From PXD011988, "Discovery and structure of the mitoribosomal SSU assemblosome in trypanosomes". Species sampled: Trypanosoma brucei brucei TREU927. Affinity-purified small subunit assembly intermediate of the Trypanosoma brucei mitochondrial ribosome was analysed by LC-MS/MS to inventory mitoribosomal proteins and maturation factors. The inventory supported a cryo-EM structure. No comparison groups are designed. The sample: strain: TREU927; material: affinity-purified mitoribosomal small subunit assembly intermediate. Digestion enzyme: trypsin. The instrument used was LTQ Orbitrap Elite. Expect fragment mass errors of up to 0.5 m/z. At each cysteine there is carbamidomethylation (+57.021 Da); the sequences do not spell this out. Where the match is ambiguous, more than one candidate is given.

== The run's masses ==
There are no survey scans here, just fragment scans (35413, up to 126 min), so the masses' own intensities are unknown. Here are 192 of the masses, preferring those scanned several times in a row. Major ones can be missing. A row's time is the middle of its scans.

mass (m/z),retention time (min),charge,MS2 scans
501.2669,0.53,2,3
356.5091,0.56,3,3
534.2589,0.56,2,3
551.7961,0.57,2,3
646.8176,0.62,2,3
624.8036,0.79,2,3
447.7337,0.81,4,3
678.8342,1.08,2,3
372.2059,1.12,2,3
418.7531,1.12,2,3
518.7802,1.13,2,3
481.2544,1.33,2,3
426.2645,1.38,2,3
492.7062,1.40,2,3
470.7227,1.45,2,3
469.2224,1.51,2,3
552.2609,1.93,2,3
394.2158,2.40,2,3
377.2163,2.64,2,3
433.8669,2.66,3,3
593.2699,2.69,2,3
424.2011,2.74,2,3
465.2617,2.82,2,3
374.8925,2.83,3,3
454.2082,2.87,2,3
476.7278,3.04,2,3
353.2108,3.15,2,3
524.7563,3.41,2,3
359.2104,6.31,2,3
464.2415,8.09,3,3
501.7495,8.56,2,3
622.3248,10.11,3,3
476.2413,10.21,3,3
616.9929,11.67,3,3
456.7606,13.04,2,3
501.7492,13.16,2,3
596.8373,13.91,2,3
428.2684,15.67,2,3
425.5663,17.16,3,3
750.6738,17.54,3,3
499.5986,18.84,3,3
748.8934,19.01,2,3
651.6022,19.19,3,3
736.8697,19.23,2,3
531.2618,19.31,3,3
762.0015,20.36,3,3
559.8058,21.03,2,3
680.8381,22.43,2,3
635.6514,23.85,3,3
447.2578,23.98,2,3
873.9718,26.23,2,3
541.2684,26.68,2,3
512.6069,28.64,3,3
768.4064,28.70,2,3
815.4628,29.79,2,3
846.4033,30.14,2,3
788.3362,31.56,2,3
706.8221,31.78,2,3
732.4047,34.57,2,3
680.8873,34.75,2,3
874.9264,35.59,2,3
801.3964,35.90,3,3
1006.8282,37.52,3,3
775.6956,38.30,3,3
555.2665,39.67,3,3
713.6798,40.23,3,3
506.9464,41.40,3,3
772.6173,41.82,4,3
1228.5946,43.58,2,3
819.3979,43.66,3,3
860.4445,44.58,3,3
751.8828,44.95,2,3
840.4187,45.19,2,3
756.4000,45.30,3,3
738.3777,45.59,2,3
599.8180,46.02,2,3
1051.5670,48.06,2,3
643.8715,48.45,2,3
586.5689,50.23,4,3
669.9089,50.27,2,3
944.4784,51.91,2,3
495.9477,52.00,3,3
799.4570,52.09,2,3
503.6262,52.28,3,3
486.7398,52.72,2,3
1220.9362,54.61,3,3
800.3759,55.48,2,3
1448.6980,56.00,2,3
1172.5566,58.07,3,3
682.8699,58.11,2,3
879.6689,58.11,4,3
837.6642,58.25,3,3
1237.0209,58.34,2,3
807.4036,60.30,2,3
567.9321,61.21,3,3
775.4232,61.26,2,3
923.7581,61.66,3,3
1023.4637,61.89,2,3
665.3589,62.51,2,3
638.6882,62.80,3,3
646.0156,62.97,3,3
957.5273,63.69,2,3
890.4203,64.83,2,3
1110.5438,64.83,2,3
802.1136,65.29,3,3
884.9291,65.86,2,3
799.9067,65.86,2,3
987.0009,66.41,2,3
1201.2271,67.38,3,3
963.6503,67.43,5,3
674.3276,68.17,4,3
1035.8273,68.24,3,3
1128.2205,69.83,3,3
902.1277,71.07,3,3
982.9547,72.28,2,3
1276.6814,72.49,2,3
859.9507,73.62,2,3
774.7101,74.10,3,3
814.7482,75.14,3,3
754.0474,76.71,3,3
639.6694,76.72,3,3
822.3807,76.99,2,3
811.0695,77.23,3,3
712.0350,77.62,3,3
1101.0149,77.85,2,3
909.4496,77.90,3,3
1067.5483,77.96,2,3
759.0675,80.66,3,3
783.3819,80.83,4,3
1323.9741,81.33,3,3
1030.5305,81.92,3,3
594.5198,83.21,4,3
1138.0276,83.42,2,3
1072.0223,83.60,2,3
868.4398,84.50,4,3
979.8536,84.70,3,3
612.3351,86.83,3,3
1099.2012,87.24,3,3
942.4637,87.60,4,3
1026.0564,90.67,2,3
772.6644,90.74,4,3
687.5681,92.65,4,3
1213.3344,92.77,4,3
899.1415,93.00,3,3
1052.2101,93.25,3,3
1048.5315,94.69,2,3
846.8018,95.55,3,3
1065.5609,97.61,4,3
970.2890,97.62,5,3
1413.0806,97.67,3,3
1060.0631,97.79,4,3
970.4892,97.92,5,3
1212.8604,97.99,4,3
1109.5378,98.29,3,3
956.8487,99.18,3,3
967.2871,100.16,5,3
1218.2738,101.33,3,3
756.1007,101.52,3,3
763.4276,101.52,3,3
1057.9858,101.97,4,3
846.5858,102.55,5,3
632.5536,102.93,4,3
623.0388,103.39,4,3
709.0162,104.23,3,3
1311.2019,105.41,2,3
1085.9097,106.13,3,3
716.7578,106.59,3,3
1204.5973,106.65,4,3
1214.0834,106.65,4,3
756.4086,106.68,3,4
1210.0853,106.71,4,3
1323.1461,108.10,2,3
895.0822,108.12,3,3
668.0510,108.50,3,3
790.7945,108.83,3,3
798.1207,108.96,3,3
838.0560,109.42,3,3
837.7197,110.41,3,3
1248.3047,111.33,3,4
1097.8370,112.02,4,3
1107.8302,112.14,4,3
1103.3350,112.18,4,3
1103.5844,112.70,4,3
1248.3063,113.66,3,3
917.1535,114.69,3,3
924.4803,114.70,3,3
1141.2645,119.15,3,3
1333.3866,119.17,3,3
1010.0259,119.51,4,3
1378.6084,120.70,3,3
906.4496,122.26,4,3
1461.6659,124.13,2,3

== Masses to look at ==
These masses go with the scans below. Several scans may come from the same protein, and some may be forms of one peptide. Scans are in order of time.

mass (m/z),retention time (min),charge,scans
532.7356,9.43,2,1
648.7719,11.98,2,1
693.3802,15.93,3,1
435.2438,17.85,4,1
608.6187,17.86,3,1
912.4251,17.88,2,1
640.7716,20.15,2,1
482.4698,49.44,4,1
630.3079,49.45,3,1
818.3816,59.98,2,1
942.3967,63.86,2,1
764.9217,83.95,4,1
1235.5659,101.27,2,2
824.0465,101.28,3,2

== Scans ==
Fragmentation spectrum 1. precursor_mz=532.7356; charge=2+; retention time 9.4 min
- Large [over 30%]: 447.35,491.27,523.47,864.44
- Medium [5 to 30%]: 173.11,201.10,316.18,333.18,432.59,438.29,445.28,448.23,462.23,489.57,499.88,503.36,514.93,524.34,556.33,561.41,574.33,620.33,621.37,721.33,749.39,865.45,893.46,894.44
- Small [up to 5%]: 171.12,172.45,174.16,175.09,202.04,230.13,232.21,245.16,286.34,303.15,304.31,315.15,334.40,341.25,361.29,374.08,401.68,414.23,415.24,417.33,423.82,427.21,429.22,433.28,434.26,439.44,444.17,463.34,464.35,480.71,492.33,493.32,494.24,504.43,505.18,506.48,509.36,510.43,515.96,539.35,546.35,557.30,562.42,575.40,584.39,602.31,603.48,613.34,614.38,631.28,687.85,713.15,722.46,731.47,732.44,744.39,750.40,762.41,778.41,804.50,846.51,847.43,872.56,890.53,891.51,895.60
Peptide call: SLDEEGMQR - secure, 99%
Fragment annotation: 173.11 (a2); 175.09 (y1); 201.10 (b2); 303.15 (y2); 316.18 (b3); 427.21 (b4-18); 432.59 (y7^2); 434.26 (y3); 445.28 (b4); 491.27 (y4); 492.33 (y4 M+1); 523.47 (precursor-18^2); 556.33 (b5-18); 557.30 (b5-18 M+1); 574.33 (b5); 575.40 (b5 M+1); 602.31 (y5-18); 603.48 (y5-18 M+1); 620.33 (y5); 621.37 (y5 M+1); 631.28 (b6); 749.39 (y6); 750.40 (y6 M+1); 762.41 (b7); 864.44 (y7); 865.45 (y7 M+1); 890.53 (b8)

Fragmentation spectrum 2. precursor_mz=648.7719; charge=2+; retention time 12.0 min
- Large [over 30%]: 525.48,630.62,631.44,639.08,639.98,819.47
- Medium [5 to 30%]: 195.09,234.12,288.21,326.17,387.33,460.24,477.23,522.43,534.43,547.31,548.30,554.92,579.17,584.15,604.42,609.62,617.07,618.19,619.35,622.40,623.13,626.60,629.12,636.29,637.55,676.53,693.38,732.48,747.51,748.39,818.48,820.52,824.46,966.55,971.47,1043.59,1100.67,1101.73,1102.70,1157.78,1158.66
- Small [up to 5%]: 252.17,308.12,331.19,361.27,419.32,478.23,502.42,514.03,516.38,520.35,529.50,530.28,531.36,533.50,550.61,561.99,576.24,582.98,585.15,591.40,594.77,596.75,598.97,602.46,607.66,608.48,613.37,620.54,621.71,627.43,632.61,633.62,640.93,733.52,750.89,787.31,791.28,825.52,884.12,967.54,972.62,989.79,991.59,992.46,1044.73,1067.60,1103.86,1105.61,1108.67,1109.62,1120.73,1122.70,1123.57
Peptide call: DNTM(ox)SDDDVIR - secure, 99%
Fragment annotation: 288.21 (y2); 331.19 (b3); 387.33 (y3); 460.24 (b4-18); 502.42 (y4); 525.48 (y9-18^2); 534.43 (y9^2); 547.31 (b5-18); 548.30 (b5-17); 639.98 (precursor-18^2); 732.48 (y6); 733.52 (y6 M+1); 819.47 (y7); 820.52 (y7 M+1); 966.55 (y8); 967.54 (y8 M+1); 1067.60 (y9)

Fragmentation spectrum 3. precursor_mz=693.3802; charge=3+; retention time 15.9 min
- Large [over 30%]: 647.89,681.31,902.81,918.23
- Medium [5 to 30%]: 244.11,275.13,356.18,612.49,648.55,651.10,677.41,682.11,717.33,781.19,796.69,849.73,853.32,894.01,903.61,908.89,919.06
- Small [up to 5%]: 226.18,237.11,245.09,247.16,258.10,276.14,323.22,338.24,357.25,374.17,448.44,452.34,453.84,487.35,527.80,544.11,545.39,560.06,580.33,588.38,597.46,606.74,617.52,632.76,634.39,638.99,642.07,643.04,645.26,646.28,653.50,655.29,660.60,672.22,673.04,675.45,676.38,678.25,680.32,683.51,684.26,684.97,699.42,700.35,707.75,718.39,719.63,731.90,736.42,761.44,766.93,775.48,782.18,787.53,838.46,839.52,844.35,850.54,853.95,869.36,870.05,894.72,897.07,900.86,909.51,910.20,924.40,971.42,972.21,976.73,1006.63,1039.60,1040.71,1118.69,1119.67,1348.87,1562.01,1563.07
Peptide call: HHVLTEPPKPLQWRDPK - secure, 98%
Fragment annotation: 226.18 (y2-18); 244.11 (y2 or b4^2); 275.13 (b2); 356.18 (b3-18); 357.25 (b3-18 M+1); 374.17 (b3); 647.89 (y16^3); 681.31 (y11^2); 699.42 (b6-18); 700.35 (b6-18 M+1); 717.33 (b6); 718.39 (b6 M+1); 796.69 (y13^2); 853.32 (y14^2); 902.81 (y15^2); 918.23 (b15^2); 1118.69 (b10-18); 1119.67 (b10-17)

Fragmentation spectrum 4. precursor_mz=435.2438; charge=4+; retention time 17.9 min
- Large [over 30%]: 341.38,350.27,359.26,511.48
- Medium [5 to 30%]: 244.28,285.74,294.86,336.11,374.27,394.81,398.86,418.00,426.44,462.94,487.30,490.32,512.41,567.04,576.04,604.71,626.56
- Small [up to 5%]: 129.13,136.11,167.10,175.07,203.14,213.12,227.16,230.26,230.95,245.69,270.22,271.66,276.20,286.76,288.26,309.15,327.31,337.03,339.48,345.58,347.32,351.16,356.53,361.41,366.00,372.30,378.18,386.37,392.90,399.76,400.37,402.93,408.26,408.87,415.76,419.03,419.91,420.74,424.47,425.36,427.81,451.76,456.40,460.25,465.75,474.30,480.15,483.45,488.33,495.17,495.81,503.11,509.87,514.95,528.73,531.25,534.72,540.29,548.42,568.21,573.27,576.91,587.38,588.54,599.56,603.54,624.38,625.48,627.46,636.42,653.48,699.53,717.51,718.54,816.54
Compared with scan 3, the neutral mass is about 340.17 Da lighter. Shared peaks include scan 3's b3 and b6. Shifted by that mass, divided by the ion's charge: scan 3's y11^2 to 511.48 (y8^2 here), y13^2 to 626.56 (y10^2 here).
Peptide call: HHVLTEPPKPLQWR - secure, 99%
Fragment annotation: 341.38 (y8^3); 350.27 (y5^2); 359.26 (b6^2); 374.27 (b3); 418.00 (y10^3); 462.94 (y7^2); 487.30 (b4); 488.33 (b4 M+1); 511.48 (y8^2); 576.04 (y9^2); 626.56 (y10^2); 717.51 (b6)

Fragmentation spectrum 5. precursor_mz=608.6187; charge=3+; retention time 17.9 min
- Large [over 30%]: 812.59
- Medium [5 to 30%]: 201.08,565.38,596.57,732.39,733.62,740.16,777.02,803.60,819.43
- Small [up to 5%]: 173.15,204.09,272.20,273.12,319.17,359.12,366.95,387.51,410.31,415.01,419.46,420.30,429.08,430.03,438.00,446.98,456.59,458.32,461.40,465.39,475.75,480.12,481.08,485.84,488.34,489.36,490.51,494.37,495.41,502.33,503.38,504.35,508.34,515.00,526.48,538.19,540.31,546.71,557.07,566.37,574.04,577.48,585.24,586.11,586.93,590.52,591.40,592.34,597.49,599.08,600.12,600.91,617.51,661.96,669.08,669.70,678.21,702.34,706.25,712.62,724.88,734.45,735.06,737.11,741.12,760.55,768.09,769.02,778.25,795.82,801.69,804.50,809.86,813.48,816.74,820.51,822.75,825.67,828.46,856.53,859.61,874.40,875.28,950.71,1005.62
Peptide call: SLASGKDNTMSDDDVIR - secure, 99%
Fragment annotation: 173.15 (a2); 201.08 (b2); 438.00 (b9^2); 475.75 (y8^2); 503.38 (b10^2); 617.51 (y5); 661.96 (b13^2); 732.39 (y6); 733.62 (y13^2); 769.02 (b15^2); 777.02 (y14^2); 803.60 (y15-18^2); 812.59 (y15^2); 819.43 (y7); 820.51 (y7 M+1); 874.40 (b9); 875.28 (b9 M+1)

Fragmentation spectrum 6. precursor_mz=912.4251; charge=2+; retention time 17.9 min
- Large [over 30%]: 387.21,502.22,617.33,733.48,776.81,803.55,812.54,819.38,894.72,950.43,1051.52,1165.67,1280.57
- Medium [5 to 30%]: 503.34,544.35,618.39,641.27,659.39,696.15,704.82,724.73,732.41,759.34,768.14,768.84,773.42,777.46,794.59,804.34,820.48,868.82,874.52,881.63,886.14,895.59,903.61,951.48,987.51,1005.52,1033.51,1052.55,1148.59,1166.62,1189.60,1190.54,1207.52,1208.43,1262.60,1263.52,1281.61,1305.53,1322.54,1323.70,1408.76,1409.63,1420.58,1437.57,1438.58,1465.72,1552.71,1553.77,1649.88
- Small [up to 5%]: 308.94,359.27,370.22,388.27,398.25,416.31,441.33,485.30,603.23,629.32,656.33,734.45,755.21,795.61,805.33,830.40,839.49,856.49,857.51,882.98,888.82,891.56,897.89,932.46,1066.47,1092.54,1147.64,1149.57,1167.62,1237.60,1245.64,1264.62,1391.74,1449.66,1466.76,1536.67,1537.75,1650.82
The same neutral mass as scan 5, at another charge and at about the same time. Shared peaks include scan 5's b9, y5, y6, y7, y13^2, y14^2 and y15^2.
Peptide call: SLASGKDNTMSDDDVIR - secure, 99%
Fragment annotation: 359.27 (b4); 370.22 (y3-17); 387.21 (y3); 398.25 (b5-18); 416.31 (b5); 485.30 (y4-17); 502.22 (y4); 503.34 (y4 M+1); 544.35 (b6); 617.33 (y5); 618.39 (y5 M+1); 641.27 (b7-18 or y11^2); 659.39 (b7); 704.82 (y12^2); 732.41 (y6); 733.48 (y13^2); 773.42 (b8); 776.81 (y14^2); 803.55 (y15-18^2); 812.54 (y15^2); 819.38 (y7); 820.48 (y7 M+1); 856.49 (b9-18); 874.52 (b9); 903.61 (precursor-18^2); 932.46 (y8-18); 950.43 (y8); 951.48 (y8 M+1); 987.51 (b10-18); 1005.52 (b10); 1033.51 (y9-18); 1051.52 (y9); 1052.55 (y9 M+1); 1092.54 (b11); 1148.59 (y10-17); 1149.57 (y10-17 M+1); 1165.67 (y10); 1166.62 (y10 M+1); 1189.60 (b12-18); 1207.52 (b12); 1208.43 (b12 M+1); 1262.60 (y11-18); 1263.52 (y11-17); 1264.62 (y11-17 M+1); 1280.57 (y11); 1281.61 (y11 M+1); 1305.53 (b13-17); 1322.54 (b13); 1323.70 (b13 M+1); 1408.76 (y12); 1420.58 (b14-17); 1437.57 (b14); 1438.58 (b14 M+1); 1465.72 (y13); 1466.76 (y13 M+1); 1536.67 (b15); 1552.71 (y14); 1553.77 (y14 M+1); 1649.88 (b16); 1650.82 (b16 M+1)

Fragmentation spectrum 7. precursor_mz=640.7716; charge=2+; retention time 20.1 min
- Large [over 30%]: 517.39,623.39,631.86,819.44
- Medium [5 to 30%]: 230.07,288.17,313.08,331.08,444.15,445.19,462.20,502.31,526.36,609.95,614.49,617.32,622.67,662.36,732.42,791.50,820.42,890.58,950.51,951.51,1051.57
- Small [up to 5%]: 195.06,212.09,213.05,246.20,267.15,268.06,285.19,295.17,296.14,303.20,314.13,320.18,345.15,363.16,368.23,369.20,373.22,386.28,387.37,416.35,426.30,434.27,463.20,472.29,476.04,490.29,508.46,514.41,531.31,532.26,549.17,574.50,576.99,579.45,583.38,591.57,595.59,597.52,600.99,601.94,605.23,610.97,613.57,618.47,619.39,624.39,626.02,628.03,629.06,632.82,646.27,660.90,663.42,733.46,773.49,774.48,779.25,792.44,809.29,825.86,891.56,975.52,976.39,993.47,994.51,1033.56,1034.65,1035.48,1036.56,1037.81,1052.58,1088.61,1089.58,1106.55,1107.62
Compared with scan 2, this peptide measures about 16.00 Da lighter. The peaks in common include that scan's b3, y2, y3, y4, y6 and y7. Moved by the same mass, divided by the ion's charge: that scan's y8 to 950.51, y9 to 1051.57, y9^2 to 526.36.
Peptide call: DNTMSDDDVIR - secure, 99%
Fragment annotation: 212.09 (b2-18); 230.07 (b2); 288.17 (y2); 303.20 (a3); 313.08 (b3-18); 331.08 (b3); 369.20 (y3-18); 387.37 (y3); 444.15 (b4-18); 462.20 (b4); 463.20 (b4 M+1); 502.31 (y4); 517.39 (y9-18^2); 526.36 (y9^2); 549.17 (b5); 617.32 (y5); 631.86 (precursor-18^2); 732.42 (y6); 733.46 (y6 M+1); 819.44 (y7); 820.42 (y7 M+1); 950.51 (y8); 951.51 (y8 M+1); 976.39 (b9-17); 993.47 (b9); 994.51 (b9 M+1); 1033.56 (y9-18); 1034.65 (y9-18 M+1); 1051.57 (y9); 1052.58 (y9 M+1); 1106.55 (b10); 1107.62 (b10 M+1)

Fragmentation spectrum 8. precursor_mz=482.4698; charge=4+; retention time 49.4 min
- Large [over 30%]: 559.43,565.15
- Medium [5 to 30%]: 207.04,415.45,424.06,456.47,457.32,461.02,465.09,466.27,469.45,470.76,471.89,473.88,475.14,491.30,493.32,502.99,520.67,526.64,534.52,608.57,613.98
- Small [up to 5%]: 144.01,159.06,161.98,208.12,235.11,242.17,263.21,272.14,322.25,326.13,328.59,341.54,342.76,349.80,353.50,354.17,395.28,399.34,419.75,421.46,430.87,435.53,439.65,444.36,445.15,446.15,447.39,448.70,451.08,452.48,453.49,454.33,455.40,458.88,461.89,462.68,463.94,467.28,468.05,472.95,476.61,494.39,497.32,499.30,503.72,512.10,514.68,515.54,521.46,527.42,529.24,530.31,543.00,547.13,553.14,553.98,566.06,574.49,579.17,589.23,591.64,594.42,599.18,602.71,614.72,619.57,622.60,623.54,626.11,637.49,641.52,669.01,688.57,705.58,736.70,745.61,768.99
Peptide call: no confident match

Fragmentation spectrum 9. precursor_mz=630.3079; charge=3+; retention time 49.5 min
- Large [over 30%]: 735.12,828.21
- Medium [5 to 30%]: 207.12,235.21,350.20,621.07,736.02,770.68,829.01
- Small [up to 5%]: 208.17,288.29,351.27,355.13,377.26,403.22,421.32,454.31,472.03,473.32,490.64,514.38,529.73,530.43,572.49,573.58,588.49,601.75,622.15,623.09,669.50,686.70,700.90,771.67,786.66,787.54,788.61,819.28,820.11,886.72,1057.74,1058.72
Peptide call: SFDAPQWDLWQSRPR - secure, 99%
Fragment annotation: 207.12 (a2); 235.21 (b2); 350.20 (b3); 351.27 (b3 M+1); 421.32 (b4); 529.73 (y8^2); 735.12 (y11^2); 770.68 (y12^2); 828.21 (y13^2)

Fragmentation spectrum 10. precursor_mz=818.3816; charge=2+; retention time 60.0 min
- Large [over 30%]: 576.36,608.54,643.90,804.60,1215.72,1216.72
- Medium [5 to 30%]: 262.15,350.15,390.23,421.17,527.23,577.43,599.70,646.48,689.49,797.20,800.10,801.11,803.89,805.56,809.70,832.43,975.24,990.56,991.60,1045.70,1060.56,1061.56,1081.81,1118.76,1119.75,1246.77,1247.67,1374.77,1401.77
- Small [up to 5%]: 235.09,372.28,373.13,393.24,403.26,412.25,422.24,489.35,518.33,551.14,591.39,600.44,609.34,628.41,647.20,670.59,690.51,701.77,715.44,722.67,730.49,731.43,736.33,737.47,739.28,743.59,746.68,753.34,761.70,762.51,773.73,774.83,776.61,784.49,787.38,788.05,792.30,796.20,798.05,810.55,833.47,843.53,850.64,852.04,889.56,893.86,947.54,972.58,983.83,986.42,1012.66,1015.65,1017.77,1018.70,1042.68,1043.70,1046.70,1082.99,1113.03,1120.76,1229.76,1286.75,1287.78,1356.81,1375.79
Against scan 9, the neutral mass is about 253.15 Da lighter. Shared peaks include that scan's b3 and b4. Moved by the same mass, divided by the ion's charge: scan 9's y11^2 to 608.54 (y9^2 here), y12^2 to 643.90 (y10^2 here).
Peptide call: SFDAPQWDLWQSR - secure, 99%
Fragment annotation: 350.15 (b3); 372.28 (y3-18); 390.23 (y3); 393.24 (a4); 403.26 (b4-18); 421.17 (b4); 422.24 (b4 M+1); 518.33 (b5); 576.36 (y4); 577.43 (y4 M+1); 608.54 (y9^2); 628.41 (b6-18); 643.90 (y10^2); 646.48 (b6); 689.49 (y5); 690.51 (y5 M+1); 804.60 (y6); 805.56 (y6 M+1); 832.43 (b7); 833.47 (b7 M+1); 947.54 (b8); 972.58 (y7-18); 990.56 (y7); 991.60 (y7 M+1); 1060.56 (b9); 1061.56 (b9 M+1); 1215.72 (y9); 1216.72 (y9 M+1); 1246.77 (b10); 1247.67 (b10 M+1); 1286.75 (y10); 1356.81 (b11-18); 1374.77 (b11); 1375.79 (b11 M+1); 1401.77 (y11)

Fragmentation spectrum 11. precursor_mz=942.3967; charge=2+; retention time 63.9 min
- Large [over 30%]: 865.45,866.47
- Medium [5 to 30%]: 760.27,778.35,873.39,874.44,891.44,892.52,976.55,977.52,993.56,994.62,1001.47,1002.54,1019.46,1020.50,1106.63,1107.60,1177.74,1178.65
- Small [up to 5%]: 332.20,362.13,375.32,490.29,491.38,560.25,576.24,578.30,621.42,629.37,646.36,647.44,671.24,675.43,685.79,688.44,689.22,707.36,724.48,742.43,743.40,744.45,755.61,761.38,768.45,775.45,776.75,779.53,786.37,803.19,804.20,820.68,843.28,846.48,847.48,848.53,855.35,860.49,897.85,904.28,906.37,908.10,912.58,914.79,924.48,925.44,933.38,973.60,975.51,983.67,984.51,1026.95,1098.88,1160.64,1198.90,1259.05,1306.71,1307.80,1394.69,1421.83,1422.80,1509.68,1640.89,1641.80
Peptide call: SEDMDEALQPFMDMPK - secure, 99%
Fragment annotation: 332.20 (b3); 375.32 (y3); 490.29 (y4); 560.25 (b5-18); 578.30 (b5); 621.42 (y5); 689.22 (b6-18); 707.36 (b6); 760.27 (b7-18); 761.38 (b7-18 M+1); 768.45 (y6); 778.35 (b7); 779.53 (b7 M+1); 865.45 (y7); 866.47 (y7 M+1); 873.39 (b8-18); 891.44 (b8); 892.52 (b8 M+1); 976.55 (y8-17); 977.52 (y8-17 M+1); 993.56 (y8); 994.62 (y8 M+1); 1001.47 (b9-18); 1019.46 (b9); 1020.50 (b9 M+1); 1106.63 (y9); 1107.60 (y9 M+1); 1160.64 (y10-17); 1177.74 (y10); 1178.65 (y10 M+1); 1306.71 (y11); 1307.80 (y11 M+1); 1394.69 (b12); 1421.83 (y12); 1422.80 (y12 M+1); 1509.68 (b13)

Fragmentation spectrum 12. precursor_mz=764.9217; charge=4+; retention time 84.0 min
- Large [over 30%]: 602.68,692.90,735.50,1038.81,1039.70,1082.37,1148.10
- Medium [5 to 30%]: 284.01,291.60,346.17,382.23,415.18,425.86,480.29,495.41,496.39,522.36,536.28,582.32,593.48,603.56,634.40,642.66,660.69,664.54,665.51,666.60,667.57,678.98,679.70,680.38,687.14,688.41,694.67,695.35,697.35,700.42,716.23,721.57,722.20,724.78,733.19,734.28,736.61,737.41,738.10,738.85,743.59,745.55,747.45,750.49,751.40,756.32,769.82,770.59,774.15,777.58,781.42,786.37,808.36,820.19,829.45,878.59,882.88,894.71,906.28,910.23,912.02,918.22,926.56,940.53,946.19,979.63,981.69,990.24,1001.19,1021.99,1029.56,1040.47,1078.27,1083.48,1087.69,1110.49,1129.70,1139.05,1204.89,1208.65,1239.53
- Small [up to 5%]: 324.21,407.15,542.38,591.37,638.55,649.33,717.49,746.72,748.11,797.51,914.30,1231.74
Peptide call: IRPLLAVMSPVDILWLEALTQN(deam)SPHNK - probable, 90%; or IRPLLAVMSPVDILWLEALTQNSPHN(deam)K - outside chance, 5%
The fragments leave the site open.
Fragment annotation (best match): 495.41 (y4); 582.32 (y5); 593.48 (b5); 664.54 (b6); 665.51 (b6 M+1); 680.38 (y6-17); 692.90 (y18^3); 694.67 (b13-18^2); 697.35 (y6); 745.55 (b7-18); 746.72 (b7-18 M+1); 894.71 (b8); 926.56 (y8); 940.53 (y16^2); 981.69 (b9); 990.24 (y17^2); 1038.81 (y18^2); 1082.37 (y19^2)

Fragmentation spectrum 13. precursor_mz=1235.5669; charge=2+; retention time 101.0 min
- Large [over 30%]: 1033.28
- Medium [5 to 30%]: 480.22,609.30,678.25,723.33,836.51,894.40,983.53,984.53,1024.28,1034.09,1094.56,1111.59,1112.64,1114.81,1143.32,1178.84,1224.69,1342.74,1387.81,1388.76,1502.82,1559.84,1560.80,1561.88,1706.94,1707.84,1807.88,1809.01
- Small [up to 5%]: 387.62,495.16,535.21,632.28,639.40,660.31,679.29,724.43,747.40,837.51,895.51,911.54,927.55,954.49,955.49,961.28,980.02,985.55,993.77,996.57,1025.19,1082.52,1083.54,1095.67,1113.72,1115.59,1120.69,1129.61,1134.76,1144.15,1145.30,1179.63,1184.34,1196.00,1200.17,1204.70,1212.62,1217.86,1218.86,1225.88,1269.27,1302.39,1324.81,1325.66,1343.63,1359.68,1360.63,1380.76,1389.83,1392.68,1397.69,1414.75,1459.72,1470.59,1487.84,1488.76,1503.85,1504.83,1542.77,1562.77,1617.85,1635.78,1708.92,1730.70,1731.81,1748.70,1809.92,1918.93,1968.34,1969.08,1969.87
Peptide call: NAGYPCTFGDYIQFLNEWFK - secure, 99%
Fragment annotation: 480.22 (y3); 609.30 (y4); 723.33 (y5); 724.43 (y5 M+1); 836.51 (y6); 837.51 (y6 M+1); 894.40 (b8-17); 895.51 (b8-17 M+1); 911.54 (b8); 983.53 (y7); 1024.28 (y16-18^2); 1033.28 (y16^2); 1094.56 (y8-17); 1095.67 (y8-17 M+1); 1111.59 (y8); 1112.64 (y8 M+1); 1114.81 (y17^2); 1143.32 (y18^2); 1224.69 (y9); 1225.88 (y9 M+1); 1359.68 (b12); 1360.63 (b12 M+1); 1387.81 (y10); 1388.76 (y10 M+1); 1459.72 (a13); 1470.59 (b13-17); 1502.82 (y11); 1503.85 (y11 M+1); 1542.77 (y12-17); 1559.84 (y12); 1560.80 (y12 M+1); 1617.85 (b14-17); 1706.94 (y13); 1707.84 (y13 M+1); 1730.70 (b15-17); 1807.88 (y14); 1809.01 (y14 M+1)

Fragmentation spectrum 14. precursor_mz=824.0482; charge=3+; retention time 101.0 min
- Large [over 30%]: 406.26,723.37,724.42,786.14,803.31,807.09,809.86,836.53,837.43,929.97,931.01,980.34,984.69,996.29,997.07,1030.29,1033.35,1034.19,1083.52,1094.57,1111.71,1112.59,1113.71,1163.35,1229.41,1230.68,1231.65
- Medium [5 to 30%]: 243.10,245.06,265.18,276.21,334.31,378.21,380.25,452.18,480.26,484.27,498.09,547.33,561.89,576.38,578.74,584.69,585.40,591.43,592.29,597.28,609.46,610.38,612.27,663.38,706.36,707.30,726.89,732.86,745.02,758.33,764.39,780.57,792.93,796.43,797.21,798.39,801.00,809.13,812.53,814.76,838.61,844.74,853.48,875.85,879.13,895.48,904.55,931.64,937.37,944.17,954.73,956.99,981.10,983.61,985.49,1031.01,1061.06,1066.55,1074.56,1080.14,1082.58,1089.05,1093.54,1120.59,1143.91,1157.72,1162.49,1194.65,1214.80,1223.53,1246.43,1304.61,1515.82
The same neutral mass as scan 13, at another charge and at about the same time. The peaks in common include that scan's y3, y4, y5, y6, y7, y8 and y16^2.
Peptide call: NAGYPCTFGDYIQFLNEWFK - probable, 90%
Fragment annotation: 243.10 (b3); 276.21 (y2-18); 406.26 (b4); 480.26 (y3); 609.46 (y4); 663.38 (b6); 706.36 (y5-17); 723.37 (y5); 724.42 (y5 M+1); 764.39 (b7); 780.57 (y12^2); 809.13 (b14-18^2); 836.53 (y6); 904.55 (y14^2); 931.64 (b16^2); 983.61 (y7); 984.69 (y15^2); 996.29 (b17^2); 1033.35 (y16^2); 1080.14 (b18-18^2); 1083.52 (b10); 1089.05 (b18^2); 1094.57 (y8-17); 1111.71 (y8); 1112.59 (y8 M+1); 1162.49 (b19^2)

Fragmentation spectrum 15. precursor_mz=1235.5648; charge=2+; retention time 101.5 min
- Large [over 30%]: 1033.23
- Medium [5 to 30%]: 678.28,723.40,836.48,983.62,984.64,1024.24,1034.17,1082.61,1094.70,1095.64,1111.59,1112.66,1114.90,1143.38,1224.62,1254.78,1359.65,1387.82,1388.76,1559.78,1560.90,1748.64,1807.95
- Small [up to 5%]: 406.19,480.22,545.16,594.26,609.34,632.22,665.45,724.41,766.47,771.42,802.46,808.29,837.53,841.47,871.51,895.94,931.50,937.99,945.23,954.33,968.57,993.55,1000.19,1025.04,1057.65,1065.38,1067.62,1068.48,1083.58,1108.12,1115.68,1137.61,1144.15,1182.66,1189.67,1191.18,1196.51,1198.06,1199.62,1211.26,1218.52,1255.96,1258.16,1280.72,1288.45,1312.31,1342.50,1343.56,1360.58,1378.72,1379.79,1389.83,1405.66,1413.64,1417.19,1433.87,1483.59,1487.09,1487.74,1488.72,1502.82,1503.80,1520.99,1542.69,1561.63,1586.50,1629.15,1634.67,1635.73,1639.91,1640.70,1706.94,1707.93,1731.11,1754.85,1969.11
The same precursor as scan 13. The peaks in common include that scan's y10, y11, y12, y13, y14, y16^2, y17^2 and y18^2.
Peptide call: NAGYPCTFGDYIQFLNEWFK - secure, 99%
Fragment annotation: 406.19 (b4); 480.22 (y3); 609.34 (y4); 723.40 (y5); 724.41 (y5 M+1); 836.48 (y6); 837.53 (y6 M+1); 968.57 (b9); 983.62 (y7); 1024.24 (y16-18^2); 1033.23 (y16^2); 1065.38 (b10-18); 1094.70 (y8-17); 1095.64 (y8-17 M+1); 1111.59 (y8); 1112.66 (y8 M+1); 1114.90 (y17^2); 1143.38 (y18^2); 1218.52 (a11); 1224.62 (y9); 1342.50 (b12-17); 1343.56 (b12-17 M+1); 1359.65 (b12); 1360.58 (b12 M+1); 1387.82 (y10); 1487.74 (b13); 1488.72 (b13 M+1); 1502.82 (y11); 1559.78 (y12); 1560.90 (y12 M+1); 1634.67 (b14); 1635.73 (b14 M+1); 1706.94 (y13); 1707.93 (y13 M+1); 1807.95 (y14)

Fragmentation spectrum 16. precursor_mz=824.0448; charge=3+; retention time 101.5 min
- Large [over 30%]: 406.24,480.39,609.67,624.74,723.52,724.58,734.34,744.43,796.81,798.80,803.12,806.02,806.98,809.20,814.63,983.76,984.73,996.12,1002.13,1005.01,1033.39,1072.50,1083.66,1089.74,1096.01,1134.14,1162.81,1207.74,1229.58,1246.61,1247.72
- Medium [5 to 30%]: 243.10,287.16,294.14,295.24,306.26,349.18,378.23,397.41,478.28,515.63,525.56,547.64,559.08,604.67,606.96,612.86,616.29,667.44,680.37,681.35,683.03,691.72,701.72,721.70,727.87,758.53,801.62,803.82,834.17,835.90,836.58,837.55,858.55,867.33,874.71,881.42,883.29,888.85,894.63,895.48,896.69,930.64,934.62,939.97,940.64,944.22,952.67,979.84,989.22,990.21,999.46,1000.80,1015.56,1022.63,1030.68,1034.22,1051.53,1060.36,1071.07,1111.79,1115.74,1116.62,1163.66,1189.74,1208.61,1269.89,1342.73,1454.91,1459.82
The same neutral mass as scan 15, in a different charge state and at about the same time. Recurring here: that scan's b4, y3, y4, y5, y6, y7, y8 and y16^2.
Peptide call: NAGYPCTFGDYIQFLNEWFK - secure, 99%
Fragment annotation: 243.10 (b3); 406.24 (b4); 480.39 (y3); 609.67 (y4); 680.37 (b12^2); 723.52 (y5); 744.43 (b13^2); 809.20 (b14-18^2); 836.58 (y6); 874.71 (b15^2); 983.76 (y7); 996.12 (b17^2); 1033.39 (y16^2); 1083.66 (b10); 1111.79 (y8); 1162.81 (b19^2); 1246.61 (b11); 1247.72 (b11 M+1)

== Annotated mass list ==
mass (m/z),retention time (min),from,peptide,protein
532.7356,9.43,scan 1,SLDEEGMQR,Uncharacterized protein (Q38DR3)
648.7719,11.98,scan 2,DNTM(ox)SDDDVIR,Uncharacterized protein (Q38DR3)
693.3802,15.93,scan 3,HHVLTEPPKPLQWRDPK,Uncharacterized protein (Q38DR3)
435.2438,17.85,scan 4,HHVLTEPPKPLQWR,Uncharacterized protein (Q38DR3)
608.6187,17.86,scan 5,SLASGKDNTMSDDDVIR,Uncharacterized protein (Q38DR3)
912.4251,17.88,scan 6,SLASGKDNTMSDDDVIR,Uncharacterized protein (Q38DR3)
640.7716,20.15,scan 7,DNTMSDDDVIR,Uncharacterized protein (Q38DR3)
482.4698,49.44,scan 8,not assigned,-
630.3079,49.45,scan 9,SFDAPQWDLWQSRPR,Uncharacterized protein (Q38DR3)
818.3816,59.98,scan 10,SFDAPQWDLWQSR,Uncharacterized protein (Q38DR3)
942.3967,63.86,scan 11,SEDMDEALQPFMDMPK,Uncharacterized protein (Q38DR3)
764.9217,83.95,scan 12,IRPLLAVMSPVDILWLEALTQN(deam)SPHNK (site uncertain),Uncharacterized protein (Q38DR3)
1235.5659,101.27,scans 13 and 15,NAGYPCTFGDYIQFLNEWFK,Uncharacterized protein (Q38DR3)
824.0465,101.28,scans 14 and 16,NAGYPCTFGDYIQFLNEWFK,Uncharacterized protein (Q38DR3)

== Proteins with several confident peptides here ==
- Scans 1, 2, 3, 4, 5, 6, 7, 9, 10, 11, 12, 13, 14, 15 and 16: 10 peptides of Uncharacterized protein (Tb09.211.2430, Q38DR3). These scans cover residues 26-42, 53-83, 133-149, 165-193 and 202-228 of its 602 residues.